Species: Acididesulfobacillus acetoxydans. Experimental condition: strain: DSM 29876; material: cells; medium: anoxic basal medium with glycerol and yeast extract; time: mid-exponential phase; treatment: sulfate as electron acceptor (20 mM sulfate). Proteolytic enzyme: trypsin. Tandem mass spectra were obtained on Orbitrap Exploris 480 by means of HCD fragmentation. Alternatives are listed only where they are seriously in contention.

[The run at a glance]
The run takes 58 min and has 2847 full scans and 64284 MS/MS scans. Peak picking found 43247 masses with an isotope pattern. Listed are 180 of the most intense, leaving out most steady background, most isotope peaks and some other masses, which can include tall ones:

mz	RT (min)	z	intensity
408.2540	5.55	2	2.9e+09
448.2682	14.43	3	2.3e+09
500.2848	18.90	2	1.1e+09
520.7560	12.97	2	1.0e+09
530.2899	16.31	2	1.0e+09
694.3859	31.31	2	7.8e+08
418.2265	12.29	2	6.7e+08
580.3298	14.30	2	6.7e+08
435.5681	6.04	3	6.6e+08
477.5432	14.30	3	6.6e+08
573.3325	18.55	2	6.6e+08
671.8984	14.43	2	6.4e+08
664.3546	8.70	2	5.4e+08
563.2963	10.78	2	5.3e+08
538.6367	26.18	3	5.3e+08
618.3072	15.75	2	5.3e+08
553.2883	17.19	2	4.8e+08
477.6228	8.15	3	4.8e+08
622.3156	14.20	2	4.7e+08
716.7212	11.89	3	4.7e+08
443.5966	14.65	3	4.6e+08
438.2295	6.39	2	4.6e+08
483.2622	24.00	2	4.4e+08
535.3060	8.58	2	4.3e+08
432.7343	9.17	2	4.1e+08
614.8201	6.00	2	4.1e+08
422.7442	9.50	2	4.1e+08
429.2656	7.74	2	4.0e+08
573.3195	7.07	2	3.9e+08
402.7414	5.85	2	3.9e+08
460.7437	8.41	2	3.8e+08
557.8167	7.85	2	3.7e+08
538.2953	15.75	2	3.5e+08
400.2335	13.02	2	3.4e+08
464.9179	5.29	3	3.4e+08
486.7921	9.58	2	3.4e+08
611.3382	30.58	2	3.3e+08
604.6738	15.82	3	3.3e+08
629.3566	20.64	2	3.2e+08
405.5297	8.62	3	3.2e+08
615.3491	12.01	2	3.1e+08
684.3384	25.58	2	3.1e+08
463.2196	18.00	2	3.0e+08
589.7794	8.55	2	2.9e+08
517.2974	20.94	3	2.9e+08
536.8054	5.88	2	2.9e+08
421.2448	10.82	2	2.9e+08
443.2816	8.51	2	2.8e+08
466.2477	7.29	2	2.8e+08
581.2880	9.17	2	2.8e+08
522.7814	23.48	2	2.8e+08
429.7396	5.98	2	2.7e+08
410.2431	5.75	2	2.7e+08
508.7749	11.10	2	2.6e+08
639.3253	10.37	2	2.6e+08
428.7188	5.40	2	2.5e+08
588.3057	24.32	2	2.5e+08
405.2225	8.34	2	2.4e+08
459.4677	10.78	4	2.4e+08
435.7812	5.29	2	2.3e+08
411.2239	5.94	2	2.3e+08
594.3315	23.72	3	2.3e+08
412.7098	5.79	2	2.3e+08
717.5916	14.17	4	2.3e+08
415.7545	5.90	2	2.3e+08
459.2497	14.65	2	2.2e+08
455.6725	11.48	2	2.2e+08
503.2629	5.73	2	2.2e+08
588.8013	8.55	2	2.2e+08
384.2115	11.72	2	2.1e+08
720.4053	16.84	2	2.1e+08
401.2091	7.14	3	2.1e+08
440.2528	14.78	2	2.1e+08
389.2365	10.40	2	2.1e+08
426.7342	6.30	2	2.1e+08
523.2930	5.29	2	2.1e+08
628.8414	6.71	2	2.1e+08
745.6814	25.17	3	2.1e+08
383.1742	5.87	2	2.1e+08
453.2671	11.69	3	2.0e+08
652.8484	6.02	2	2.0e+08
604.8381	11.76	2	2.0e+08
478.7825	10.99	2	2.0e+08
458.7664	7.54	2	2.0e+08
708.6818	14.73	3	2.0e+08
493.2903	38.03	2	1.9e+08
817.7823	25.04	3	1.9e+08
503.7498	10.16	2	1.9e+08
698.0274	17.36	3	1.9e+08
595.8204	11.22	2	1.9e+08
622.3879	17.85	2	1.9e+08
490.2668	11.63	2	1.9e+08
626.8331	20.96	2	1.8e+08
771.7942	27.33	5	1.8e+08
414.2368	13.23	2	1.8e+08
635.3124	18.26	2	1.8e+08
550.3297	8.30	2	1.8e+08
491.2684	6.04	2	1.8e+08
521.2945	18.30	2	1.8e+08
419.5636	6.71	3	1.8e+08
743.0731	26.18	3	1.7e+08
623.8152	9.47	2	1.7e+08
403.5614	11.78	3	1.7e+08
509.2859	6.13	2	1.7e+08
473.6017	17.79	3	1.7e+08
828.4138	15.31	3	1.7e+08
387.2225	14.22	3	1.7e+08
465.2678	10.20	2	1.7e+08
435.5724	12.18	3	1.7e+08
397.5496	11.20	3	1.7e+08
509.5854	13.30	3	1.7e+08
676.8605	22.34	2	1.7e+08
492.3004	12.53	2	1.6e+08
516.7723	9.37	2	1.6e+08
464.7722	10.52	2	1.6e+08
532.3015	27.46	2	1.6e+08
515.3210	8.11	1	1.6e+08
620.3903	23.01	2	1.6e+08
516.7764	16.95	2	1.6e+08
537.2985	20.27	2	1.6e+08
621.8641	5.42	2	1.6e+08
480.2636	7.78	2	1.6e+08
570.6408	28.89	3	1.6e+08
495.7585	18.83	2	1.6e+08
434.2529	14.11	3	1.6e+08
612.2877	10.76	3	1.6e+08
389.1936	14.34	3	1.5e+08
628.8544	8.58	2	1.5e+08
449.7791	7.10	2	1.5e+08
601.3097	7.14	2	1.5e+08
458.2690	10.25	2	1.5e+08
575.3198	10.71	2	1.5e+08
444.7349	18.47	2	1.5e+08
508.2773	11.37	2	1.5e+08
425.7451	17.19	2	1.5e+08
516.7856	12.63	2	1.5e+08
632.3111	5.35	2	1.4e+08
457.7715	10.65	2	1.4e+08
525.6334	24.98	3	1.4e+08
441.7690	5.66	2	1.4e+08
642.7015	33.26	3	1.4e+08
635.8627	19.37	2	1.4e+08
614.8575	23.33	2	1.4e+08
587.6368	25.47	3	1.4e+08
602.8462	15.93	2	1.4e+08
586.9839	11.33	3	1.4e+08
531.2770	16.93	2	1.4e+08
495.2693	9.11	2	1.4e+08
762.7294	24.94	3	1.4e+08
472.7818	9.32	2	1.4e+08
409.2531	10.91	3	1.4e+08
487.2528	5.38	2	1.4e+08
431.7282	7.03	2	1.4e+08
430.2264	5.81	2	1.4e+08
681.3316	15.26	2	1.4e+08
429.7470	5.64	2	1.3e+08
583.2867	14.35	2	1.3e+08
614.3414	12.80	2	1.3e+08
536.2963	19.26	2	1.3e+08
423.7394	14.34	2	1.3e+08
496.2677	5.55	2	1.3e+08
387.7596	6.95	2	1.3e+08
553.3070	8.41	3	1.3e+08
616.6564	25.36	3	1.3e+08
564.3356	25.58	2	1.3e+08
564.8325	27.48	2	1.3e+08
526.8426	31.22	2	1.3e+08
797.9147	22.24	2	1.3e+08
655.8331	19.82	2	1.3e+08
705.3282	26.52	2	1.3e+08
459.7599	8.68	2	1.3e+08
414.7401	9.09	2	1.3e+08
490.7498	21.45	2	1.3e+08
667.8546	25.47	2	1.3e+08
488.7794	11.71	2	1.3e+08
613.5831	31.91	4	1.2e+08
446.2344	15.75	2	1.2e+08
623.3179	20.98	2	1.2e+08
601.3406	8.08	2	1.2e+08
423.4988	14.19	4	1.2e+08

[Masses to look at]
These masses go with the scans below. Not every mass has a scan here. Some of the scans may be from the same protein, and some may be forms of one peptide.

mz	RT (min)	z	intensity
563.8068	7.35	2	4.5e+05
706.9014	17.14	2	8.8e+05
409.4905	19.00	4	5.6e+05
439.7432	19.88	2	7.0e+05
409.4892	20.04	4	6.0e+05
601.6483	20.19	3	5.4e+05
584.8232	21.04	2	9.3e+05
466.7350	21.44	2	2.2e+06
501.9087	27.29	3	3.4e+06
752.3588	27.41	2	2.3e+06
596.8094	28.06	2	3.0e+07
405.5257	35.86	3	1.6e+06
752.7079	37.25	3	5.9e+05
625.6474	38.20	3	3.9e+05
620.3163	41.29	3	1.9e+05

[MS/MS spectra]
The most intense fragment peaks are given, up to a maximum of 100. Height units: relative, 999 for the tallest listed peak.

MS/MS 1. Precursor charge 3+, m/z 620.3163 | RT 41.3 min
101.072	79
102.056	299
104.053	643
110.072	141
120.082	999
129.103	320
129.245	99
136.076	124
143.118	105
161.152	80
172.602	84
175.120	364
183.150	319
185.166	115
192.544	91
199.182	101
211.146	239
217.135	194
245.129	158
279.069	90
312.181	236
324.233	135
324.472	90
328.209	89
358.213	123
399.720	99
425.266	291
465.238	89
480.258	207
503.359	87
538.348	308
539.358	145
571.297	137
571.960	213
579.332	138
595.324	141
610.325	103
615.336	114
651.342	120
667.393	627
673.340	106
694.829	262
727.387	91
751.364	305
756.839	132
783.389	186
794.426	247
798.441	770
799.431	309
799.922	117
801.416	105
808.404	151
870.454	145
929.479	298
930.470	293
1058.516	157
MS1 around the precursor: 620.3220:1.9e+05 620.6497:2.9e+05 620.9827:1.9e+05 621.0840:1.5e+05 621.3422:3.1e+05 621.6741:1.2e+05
Labelled peaks: 101.072 = immonium Q, 102.056 = immonium E, 104.053 = immonium M, 110.072 = immonium H, 120.082 = immonium F, 175.120 = y(1), 183.150 = internal PL-28, 211.146 = internal PL, 217.135 = a(2), 245.129 = b(2), 312.181 = y(2), 324.233 = internal PLL, 358.213 = b(3), 399.720 = y(6)^2+, 425.266 = y(3), 465.238 = y(7)^2+, 538.348 = y(4), 667.393 = y(5), 694.829 = y(11)^2+, 751.364 = y(12)^2+, 798.441 = y(6), 801.416 = b(7), 929.479 = y(7), 930.470 = b(8), 1058.516 = y(8)
ID: FPLLSDQEMMELLHR (high)

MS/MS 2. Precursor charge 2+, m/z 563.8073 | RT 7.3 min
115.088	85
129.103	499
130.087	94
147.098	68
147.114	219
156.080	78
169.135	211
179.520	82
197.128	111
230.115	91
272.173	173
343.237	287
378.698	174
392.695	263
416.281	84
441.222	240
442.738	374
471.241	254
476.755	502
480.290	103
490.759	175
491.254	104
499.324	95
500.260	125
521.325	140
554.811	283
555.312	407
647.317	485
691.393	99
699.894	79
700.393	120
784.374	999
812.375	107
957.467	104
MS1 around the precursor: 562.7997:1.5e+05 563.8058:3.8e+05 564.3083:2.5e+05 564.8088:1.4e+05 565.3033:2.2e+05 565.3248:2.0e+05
Labelled peaks: 129.103 = y(1)-18, 130.087 = y(1)-17, 147.114 = y(1), 343.237 = y(3), 392.695 = b(6)^2+, 441.222 = b(7)^2+, 480.290 = y(4), 490.759 = b(8)^2+, 554.811 = prec-18^2+, 647.317 = b(5), 784.374 = b(6)
ID: FLRDDHPVK (high)

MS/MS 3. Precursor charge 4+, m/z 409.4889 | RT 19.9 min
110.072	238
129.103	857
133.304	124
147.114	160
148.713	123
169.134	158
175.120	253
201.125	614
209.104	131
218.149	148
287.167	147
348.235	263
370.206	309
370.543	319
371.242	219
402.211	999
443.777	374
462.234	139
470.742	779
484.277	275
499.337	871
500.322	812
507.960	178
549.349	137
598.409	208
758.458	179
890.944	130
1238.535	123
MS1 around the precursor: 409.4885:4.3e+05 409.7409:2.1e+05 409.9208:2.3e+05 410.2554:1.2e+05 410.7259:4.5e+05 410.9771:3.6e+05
Labelled peaks: 110.072 = immonium H, 175.120 = y(1), 348.235 = y(6)^2+, 371.242 = y(3), 402.211 = b(6)^2+, 462.234 = b(7)-17^2+, 470.742 = b(7)^2+, 499.337 = y(4), 598.409 = y(5)
ID: RFLRDDHPVKVPR (high)

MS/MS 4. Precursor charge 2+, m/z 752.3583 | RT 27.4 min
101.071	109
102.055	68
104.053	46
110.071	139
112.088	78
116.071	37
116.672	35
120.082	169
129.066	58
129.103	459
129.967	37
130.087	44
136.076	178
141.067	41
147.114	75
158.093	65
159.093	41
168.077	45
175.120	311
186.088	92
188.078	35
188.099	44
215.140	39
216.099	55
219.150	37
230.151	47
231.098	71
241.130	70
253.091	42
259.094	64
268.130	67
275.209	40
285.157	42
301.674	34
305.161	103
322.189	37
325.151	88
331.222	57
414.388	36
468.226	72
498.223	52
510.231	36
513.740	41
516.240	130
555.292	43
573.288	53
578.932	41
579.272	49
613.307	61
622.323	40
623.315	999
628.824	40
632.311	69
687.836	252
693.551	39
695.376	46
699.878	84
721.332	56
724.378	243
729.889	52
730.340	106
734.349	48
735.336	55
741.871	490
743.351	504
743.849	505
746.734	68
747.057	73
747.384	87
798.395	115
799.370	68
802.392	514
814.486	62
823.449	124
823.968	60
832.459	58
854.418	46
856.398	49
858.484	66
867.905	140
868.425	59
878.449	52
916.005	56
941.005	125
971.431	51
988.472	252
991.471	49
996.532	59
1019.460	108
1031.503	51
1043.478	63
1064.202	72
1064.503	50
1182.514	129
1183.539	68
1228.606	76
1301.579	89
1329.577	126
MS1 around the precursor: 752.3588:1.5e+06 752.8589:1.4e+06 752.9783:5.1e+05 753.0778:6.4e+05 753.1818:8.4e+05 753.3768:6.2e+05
Labelled peaks: 102.055 = a(1), 112.088 = immonium R-17, 120.082 = immonium F, 136.076 = immonium Y, 158.093 = y(1)-17, 159.093 = immonium W, 175.120 = y(1), 231.098 = a(2), 259.094 = b(2), 305.161 = y(2)-17, 322.189 = y(2), 468.226 = y(3)-17, 510.231 = b(8)^2+, 516.240 = b(4), 623.315 = y(9)^2+, 687.836 = y(10)^2+, 743.351 = prec-18^2+, 743.849 = prec-17^2+, 799.370 = b(6), 802.392 = y(6), 856.398 = b(7), 988.472 = y(7), 991.471 = a(8), 1019.460 = b(8), 1182.514 = b(9), 1228.606 = y(9)-17
ID: EETRWPGYYFR (high)

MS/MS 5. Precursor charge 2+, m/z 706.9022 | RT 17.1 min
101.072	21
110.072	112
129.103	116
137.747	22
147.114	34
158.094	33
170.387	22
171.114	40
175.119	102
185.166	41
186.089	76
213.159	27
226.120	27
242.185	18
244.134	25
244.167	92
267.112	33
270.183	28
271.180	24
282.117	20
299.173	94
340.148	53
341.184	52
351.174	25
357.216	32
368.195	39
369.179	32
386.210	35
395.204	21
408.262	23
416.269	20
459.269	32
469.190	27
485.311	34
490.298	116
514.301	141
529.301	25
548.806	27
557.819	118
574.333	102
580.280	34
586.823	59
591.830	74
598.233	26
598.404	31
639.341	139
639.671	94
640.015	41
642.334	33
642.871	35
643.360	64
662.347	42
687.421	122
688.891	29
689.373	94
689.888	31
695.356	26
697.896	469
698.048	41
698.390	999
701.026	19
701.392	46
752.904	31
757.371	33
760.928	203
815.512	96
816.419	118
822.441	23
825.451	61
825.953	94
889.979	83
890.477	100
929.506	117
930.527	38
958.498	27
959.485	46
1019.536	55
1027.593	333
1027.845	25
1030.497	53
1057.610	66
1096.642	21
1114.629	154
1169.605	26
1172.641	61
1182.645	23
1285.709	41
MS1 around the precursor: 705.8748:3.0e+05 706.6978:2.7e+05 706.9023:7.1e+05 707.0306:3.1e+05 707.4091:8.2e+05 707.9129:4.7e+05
Labelled peaks: 101.072 = a(1), 158.094 = a(2), 175.119 = y(1), 186.089 = b(2), 271.180 = a(3), 299.173 = b(3), 341.184 = internal PDK, 357.216 = internal DKL, 368.195 = b(4)-18, 369.179 = b(4)-17, 386.210 = b(4), 408.262 = y(8)^2+, 416.269 = y(4), 514.301 = y(10)^2+, 548.806 = b(11)^2+, 557.819 = y(11)^2+, 574.333 = y(6), 580.280 = b(6)-18, 642.871 = y(13)^2+, 687.421 = y(7), 697.896 = prec-18^2+, 698.390 = prec-17^2+, 815.512 = y(8), 822.441 = b(8)-17, 930.527 = y(9), 1027.593 = y(10), 1114.629 = y(11)
ID: QGLSPDKLSAVAAR (high)
Looks chimeric with: AVVLATTHFNDPK/2 at m/z 706.88, with 147.114 = y(1), 171.114 = b(2), 244.167 = y(2), 270.183 = b(3), 757.371 = y(6), 1030.497 = y(9), 1169.605 = b(11)

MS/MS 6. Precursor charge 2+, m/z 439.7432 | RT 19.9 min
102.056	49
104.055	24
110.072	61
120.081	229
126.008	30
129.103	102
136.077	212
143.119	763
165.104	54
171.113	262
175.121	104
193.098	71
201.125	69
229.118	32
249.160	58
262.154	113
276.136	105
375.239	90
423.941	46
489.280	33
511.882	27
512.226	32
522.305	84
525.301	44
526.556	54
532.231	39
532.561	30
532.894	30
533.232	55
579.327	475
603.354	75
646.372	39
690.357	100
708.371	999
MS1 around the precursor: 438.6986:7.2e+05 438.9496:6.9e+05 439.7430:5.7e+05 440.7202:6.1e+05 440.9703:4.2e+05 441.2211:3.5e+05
Labelled peaks: 102.056 = immonium E, 120.081 = immonium F, 143.119 = a(2), 171.113 = b(2), 175.121 = y(1), 201.125 = internal LS, 229.118 = internal VE, 262.154 = y(2), 375.239 = y(3), 522.305 = y(4), 579.327 = y(5), 690.357 = y(6)-18, 708.371 = y(6)
ID: AVEGFLSR (high)

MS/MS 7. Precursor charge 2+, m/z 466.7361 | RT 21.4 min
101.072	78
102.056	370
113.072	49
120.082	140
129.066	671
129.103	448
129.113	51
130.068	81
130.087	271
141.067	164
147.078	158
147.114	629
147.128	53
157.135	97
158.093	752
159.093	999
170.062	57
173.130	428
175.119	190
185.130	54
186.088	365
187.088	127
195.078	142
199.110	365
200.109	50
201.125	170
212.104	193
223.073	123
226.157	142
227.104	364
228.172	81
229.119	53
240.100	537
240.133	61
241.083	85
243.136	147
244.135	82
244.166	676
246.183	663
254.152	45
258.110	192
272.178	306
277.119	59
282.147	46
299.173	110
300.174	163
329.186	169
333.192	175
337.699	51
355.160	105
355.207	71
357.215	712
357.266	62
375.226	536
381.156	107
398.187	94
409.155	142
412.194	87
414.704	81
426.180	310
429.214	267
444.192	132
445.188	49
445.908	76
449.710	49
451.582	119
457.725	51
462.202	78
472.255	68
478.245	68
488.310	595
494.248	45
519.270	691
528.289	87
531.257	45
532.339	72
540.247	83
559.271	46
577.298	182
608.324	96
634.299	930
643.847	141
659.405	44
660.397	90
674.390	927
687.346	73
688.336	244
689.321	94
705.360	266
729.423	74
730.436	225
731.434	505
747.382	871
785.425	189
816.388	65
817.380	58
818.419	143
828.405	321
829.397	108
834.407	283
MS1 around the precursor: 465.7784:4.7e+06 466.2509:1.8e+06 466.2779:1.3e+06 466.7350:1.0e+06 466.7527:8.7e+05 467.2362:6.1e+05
Labelled peaks: 129.113 = immonium R, 158.093 = a(2), 159.093 = immonium W, 175.119 = y(1), 186.088 = b(2), 282.147 = b(3)-17, 299.173 = b(3), 333.192 = y(3), 457.725 = prec-18^2+, 519.270 = y(4), 634.299 = y(5), 747.382 = y(6), 818.419 = y(7)
ID: NALDWASR (high)

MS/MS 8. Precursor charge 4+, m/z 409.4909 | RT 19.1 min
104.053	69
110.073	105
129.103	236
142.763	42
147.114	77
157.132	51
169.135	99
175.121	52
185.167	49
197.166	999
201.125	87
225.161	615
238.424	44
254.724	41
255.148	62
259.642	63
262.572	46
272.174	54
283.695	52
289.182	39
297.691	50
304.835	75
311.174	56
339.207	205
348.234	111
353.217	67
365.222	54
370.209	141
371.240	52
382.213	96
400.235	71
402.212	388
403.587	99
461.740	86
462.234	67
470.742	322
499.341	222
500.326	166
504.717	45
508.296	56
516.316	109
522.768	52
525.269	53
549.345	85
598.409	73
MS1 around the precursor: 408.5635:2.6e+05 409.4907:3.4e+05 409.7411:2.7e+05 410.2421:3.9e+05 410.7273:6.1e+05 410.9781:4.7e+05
The same precursor as scan 3. The peaks in common include that scan's b(6)^2+, b(7)^2+, y(1), y(3), y(4), y(5) and y(6)^2+.
Labelled peaks: 110.073 = immonium H, 175.121 = y(1), 255.148 = y(2)-17, 272.174 = y(2), 348.234 = y(6)^2+, 371.240 = y(3), 400.235 = b(3)-17, 402.212 = b(6)^2+, 461.740 = b(7)-18^2+, 462.234 = b(7)-17^2+, 470.742 = b(7)^2+, 499.341 = y(4), 598.409 = y(5)
ID: RFLRDDHPVKVPR (high)

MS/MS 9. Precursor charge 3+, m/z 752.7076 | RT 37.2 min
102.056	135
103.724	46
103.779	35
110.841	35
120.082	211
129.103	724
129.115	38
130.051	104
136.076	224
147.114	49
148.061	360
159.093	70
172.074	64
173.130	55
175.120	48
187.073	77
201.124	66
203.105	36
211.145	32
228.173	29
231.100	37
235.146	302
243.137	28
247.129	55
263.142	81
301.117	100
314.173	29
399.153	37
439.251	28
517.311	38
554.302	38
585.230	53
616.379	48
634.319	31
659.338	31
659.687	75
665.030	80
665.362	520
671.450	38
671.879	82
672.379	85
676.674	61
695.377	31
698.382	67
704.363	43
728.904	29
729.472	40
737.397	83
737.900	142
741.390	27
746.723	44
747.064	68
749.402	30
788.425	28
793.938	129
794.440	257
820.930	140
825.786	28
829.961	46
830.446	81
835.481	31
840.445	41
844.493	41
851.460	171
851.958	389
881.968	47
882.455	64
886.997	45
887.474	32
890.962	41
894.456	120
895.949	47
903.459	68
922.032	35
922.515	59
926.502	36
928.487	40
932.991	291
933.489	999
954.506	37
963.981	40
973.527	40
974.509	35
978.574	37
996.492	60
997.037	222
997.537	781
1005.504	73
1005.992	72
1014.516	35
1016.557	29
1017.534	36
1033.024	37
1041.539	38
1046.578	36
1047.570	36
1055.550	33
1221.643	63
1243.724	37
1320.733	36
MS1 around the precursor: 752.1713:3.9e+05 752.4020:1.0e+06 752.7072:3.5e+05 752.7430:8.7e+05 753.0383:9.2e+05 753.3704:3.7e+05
Labelled peaks: 102.056 = a(1), 120.082 = immonium F, 129.115 = immonium R, 130.051 = y(1)-18, 148.061 = y(1), 159.093 = immonium W, 203.105 = a(2), 231.100 = b(2), 247.129 = y(2), 399.153 = b(4)-18, 585.230 = b(5)-18, 659.338 = b(11)^2+, 820.930 = b(14)-18^2+, 894.456 = b(15)-18^2+, 903.459 = b(15)^2+, 996.492 = b(17)-18^2+, 1005.504 = b(17)^2+
ID: ETGEWSVFKRPIIDM[Oxidation]FGVE (fairly high)
Looks chimeric with: YVKYDLMGVARDDLVASIAR/3 at m/z 752.40, with 175.120 = y(1), 263.142 = b(2), 517.311 = y(5), 554.302 = b(4), 616.379 = y(6), 729.472 = y(7), 844.493 = y(8)

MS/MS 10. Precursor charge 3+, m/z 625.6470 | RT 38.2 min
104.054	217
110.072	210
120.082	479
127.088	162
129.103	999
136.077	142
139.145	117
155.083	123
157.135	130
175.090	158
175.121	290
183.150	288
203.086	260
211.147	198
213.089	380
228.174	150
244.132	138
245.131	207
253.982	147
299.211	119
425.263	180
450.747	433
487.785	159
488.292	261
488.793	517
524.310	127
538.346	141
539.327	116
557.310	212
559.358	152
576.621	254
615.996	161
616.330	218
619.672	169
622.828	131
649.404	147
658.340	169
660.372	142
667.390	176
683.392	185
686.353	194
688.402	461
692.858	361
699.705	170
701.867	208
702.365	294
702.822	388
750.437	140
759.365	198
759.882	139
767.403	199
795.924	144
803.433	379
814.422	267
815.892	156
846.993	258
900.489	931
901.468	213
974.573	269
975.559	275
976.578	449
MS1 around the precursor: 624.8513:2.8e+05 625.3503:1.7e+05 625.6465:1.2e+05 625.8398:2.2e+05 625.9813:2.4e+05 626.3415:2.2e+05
Compared with scan 1, the neutral mass is about 15.99 Da heavier. Shared peaks include scan 1's b(2), y(1), y(3), y(4) and y(5). Shifted by that mass, divided by the ion's charge: scan 1's y(6) to 814.422, y(11)^2+ to 702.822, y(12)^2+ to 759.365.
Labelled peaks: 104.054 = immonium M, 110.072 = immonium H, 120.082 = immonium F, 175.121 = y(1), 245.131 = b(2), 425.263 = y(3), 538.346 = y(4), 576.621 = y(14)^3+, 667.390 = y(5), 702.822 = y(11)^2+, 759.365 = y(12)^2+, 814.422 = y(6), 815.892 = y(13)^2+
ID: FPLLSDQEMM[Oxidation]ELLHR (fairly high); alternatively FPLLSDQEM[Oxidation]MELLHR (very low)
The doubt is over which residue is modified.
Looks chimeric with: VKAPDPARDFFASVVPDEALLSR/4 at m/z 625.84, with 299.211 = b(3), 559.358 = y(5), 688.402 = y(6), 803.433 = y(7)

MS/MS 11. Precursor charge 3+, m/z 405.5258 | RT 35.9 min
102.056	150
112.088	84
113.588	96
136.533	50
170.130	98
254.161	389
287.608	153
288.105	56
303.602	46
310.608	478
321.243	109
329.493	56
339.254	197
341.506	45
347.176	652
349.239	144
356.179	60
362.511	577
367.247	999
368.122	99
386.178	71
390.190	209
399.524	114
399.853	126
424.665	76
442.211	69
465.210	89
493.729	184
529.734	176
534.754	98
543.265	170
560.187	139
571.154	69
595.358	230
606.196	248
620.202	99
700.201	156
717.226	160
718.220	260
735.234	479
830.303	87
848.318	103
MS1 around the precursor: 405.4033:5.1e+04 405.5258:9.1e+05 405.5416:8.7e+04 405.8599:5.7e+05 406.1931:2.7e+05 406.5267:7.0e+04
Labelled peaks: no assignments
ID: unassigned

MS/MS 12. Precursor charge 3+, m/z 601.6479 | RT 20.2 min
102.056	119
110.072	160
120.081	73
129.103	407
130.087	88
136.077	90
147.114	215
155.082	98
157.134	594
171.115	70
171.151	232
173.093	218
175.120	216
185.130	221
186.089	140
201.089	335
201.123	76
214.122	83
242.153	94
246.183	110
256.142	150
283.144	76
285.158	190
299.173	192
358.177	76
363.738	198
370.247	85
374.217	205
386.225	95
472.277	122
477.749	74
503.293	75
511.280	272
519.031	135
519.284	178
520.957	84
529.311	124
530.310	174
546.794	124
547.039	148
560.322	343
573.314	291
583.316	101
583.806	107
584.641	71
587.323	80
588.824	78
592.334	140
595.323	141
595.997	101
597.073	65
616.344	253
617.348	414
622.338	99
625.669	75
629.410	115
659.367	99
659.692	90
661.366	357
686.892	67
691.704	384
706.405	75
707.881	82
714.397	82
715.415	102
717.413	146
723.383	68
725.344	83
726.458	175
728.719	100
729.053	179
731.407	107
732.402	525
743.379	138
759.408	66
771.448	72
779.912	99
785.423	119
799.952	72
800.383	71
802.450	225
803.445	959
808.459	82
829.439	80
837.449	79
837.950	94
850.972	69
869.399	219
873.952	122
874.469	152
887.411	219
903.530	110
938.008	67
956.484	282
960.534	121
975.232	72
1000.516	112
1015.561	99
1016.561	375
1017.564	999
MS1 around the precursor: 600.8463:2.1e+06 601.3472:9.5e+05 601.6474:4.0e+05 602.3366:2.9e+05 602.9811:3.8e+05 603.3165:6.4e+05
Labelled peaks: 110.072 = immonium H, 136.077 = immonium Y, 175.120 = y(1), 358.177 = internal ATGQ, 503.293 = y(4), 560.322 = y(5), 587.323 = y(12)^2+, 622.338 = y(13)-17^2+, 661.366 = y(6), 707.881 = y(15)-17^2+, 714.397 = y(7)-18, 725.344 = b(7)-18, 732.402 = y(7), 785.423 = y(8)-18, 800.383 = b(8), 803.445 = y(8), 869.399 = b(9)-18, 887.411 = b(9)
ID: AYHGNSLGSLAATGQSIR (high)
Looks chimeric with: AIGGVSVSGPSIR/2 at m/z 600.34, with 185.130 = b(2), 242.153 = b(3), 299.173 = b(4), 529.311 = y(5), 616.344 = y(6), 715.415 = y(7), 802.450 = y(8), 1015.561 = y(11)

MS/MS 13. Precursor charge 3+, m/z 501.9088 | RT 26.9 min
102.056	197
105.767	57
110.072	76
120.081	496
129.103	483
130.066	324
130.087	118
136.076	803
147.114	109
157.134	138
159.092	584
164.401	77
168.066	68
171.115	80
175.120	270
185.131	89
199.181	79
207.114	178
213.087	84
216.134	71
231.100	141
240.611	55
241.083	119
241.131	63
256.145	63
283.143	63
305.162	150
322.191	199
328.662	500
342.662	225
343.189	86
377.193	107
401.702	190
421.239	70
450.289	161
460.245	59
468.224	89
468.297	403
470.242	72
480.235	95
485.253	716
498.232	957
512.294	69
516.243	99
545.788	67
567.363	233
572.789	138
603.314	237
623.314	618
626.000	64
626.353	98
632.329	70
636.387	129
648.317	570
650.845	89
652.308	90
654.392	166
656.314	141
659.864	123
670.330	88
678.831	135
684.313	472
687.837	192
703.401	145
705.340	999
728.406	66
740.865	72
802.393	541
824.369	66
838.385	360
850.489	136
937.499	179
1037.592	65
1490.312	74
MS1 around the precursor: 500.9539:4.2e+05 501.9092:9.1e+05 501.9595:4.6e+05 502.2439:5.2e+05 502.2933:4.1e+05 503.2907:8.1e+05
Same neutral mass as scan 4, at another charge. Shared peaks include that scan's b(4), y(1), y(2), y(6), y(9)^2+ and y(10)^2+.
Labelled peaks: 102.056 = a(1), 120.081 = immonium F, 136.076 = immonium Y, 159.092 = immonium W, 175.120 = y(1), 231.100 = a(2), 241.083 = b(2)-18, 305.162 = y(2)-17, 322.191 = y(2), 342.662 = b(5)-18^2+, 343.189 = internal RW, 401.702 = y(6)^2+, 468.224 = y(3)-17, 485.253 = y(3), 498.232 = b(4)-18, 516.243 = b(4), 572.789 = y(8)^2+, 623.314 = y(9)^2+, 648.317 = y(4), 678.831 = y(10)-18^2+, 684.313 = b(5)-18, 687.837 = y(10)^2+, 705.340 = y(5), 802.393 = y(6), 838.385 = b(7)-18
ID: EETRWPGYYFR (high)
Looks chimeric with: RLPTVSFEDKLAK/3 at m/z 501.96, with 147.114 = y(1), 468.297 = b(4), 567.363 = b(5), 654.392 = b(6), 703.401 = y(6), 937.499 = y(8)

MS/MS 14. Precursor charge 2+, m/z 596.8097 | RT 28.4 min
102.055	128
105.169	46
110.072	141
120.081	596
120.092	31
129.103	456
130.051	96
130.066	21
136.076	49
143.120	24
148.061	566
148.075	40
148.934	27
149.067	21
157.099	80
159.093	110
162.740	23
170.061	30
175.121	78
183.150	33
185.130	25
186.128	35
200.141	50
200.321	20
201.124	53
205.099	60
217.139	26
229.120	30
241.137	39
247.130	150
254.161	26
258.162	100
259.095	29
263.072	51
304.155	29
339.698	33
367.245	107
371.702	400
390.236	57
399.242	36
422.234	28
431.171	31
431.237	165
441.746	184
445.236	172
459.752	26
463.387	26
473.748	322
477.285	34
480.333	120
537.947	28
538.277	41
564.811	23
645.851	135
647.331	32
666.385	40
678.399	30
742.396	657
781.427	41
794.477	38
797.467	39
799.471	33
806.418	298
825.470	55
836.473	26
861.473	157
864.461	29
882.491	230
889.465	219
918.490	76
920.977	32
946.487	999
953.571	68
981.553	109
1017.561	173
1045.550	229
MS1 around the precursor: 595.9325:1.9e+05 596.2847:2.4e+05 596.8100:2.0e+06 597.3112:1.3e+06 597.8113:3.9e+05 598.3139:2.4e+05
Compared with scan 9, this peptide measures about 1063.50 Da lighter. The peaks in common include scan 9's y(1) and y(2). Shifted by that mass, divided by the ion's charge: scan 9's b(15)^2+ to 371.702 (b(6)^2+ here), b(17)^2+ to 473.748 (b(8)^2+ here).
Labelled peaks: 102.055 = immonium E, 120.081 = immonium F, 129.103 = internal GV-28, 130.051 = y(1)-18, 148.061 = y(1), 157.099 = internal GV, 205.099 = internal FG, 229.120 = y(2)-18, 247.130 = y(2), 254.161 = b(2), 263.072 = internal DM[Oxidation], 304.155 = y(3), 367.245 = b(3), 371.702 = b(6)^2+, 445.236 = b(7)^2+, 473.748 = b(8)^2+, 480.333 = b(4), 564.811 = prec-64^2+, 678.399 = b(6)-64, 742.396 = b(6), 825.470 = b(7)-64, 861.473 = a(7), 882.491 = b(8)-64, 889.465 = b(7), 918.490 = a(8), 946.487 = b(8), 981.553 = b(9)-64, 1017.561 = a(9), 1045.550 = b(9)
ID: RPIIDM[Oxidation]FGVE (high)

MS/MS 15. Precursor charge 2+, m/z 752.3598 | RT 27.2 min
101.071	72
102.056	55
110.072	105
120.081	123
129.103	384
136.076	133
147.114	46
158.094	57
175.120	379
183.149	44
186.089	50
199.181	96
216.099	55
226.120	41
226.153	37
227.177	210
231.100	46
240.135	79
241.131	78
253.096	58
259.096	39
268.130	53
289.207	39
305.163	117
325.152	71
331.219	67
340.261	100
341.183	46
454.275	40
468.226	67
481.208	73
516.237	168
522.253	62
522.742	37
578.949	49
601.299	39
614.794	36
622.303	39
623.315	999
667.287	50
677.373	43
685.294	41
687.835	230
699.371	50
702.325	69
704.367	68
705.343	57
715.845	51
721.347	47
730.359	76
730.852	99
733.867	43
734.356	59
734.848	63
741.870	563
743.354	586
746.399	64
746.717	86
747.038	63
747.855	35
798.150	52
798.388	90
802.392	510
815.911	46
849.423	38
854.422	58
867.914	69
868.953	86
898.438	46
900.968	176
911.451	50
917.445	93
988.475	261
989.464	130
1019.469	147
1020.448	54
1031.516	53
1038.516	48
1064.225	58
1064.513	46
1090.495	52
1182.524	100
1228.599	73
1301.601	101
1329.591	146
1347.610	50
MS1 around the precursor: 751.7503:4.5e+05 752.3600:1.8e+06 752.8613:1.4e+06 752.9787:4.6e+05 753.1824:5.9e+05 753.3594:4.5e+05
The same neutral mass as scan 13, in a different charge state and at about the same time. Recurring here: scan 13's b(4), y(1), y(5), y(6), y(9)^2+ and y(10)^2+.
Labelled peaks: 102.056 = a(1), 120.081 = immonium F, 136.076 = immonium Y, 158.094 = y(1)-17, 175.120 = y(1), 231.100 = a(2), 259.096 = b(2), 305.163 = y(2)-17, 468.226 = y(3)-17, 481.208 = internal PGYY, 516.237 = b(4), 614.794 = y(9)-17^2+, 623.315 = y(9)^2+, 685.294 = b(5)-17, 687.835 = y(10)^2+, 702.325 = b(5), 705.343 = y(5), 743.354 = prec-18^2+, 802.392 = y(6), 988.475 = y(7), 1019.469 = b(8), 1182.524 = b(9), 1228.599 = y(9)-17, 1301.601 = a(10), 1329.591 = b(10)
ID: EETRWPGYYFR (high)

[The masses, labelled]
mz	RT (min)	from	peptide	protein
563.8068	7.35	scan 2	FLRDDHPVK	RNA polymerase sigma factor (A0A8S0XC67)
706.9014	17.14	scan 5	QGLSPDKLSAVAAR	buk
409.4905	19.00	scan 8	RFLRDDHPVKVPR	RNA polymerase sigma factor (A0A8S0XC67)
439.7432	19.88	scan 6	AVEGFLSR	buk
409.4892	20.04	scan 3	RFLRDDHPVKVPR	RNA polymerase sigma factor (A0A8S0XC67)
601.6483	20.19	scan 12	AYHGNSLGSLAATGQSIR	Aminotransferase class-III (A0A8S0XVT4)
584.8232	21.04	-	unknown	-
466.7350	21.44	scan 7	NALDWASR	NAD(P)H:quinone oxidoreductase (A0A8S0W9Q2)
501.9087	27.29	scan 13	EETRWPGYYFR	Adenylyl-sulfate reductase (A0A8S0XAH9)
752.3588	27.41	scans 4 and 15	EETRWPGYYFR	Adenylyl-sulfate reductase (A0A8S0XAH9)
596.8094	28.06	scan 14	RPIIDM[Oxidation]FGVE	Adenylyl-sulfate reductase (A0A8S0XAH9)
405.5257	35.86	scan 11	unknown	-
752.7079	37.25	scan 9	ETGEWSVFKRPIIDM[Oxidation]FGVE	Adenylyl-sulfate reductase (A0A8S0XAH9)
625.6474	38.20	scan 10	FPLLSDQEMM[Oxidation]ELLHR (site uncertain)	RNA polymerase sigma factor (A0A8S0XC67)
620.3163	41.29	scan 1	FPLLSDQEMMELLHR	RNA polymerase sigma factor (A0A8S0XC67)

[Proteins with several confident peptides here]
- Scans 1, 2, 3, 8 and 10: 3 peptides of RNA polymerase sigma factor (DEACI_2546, A0A8S0XC67). These scans cover residues 13-27 and 101-113 of its 262 residues.
- Scans 4, 9, 13, 14 and 15: 3 peptides of Adenylyl-sulfate reductase (DEACI_0465, A0A8S0XAH9). These scans cover residues 579-589 and 611-629 of its 629 residues.
- Scans 5 and 6: 2 peptides of Probable butyrate kinase (buk, A0A8S0VXN8). These scans cover residues 52-73 of its 351 residues.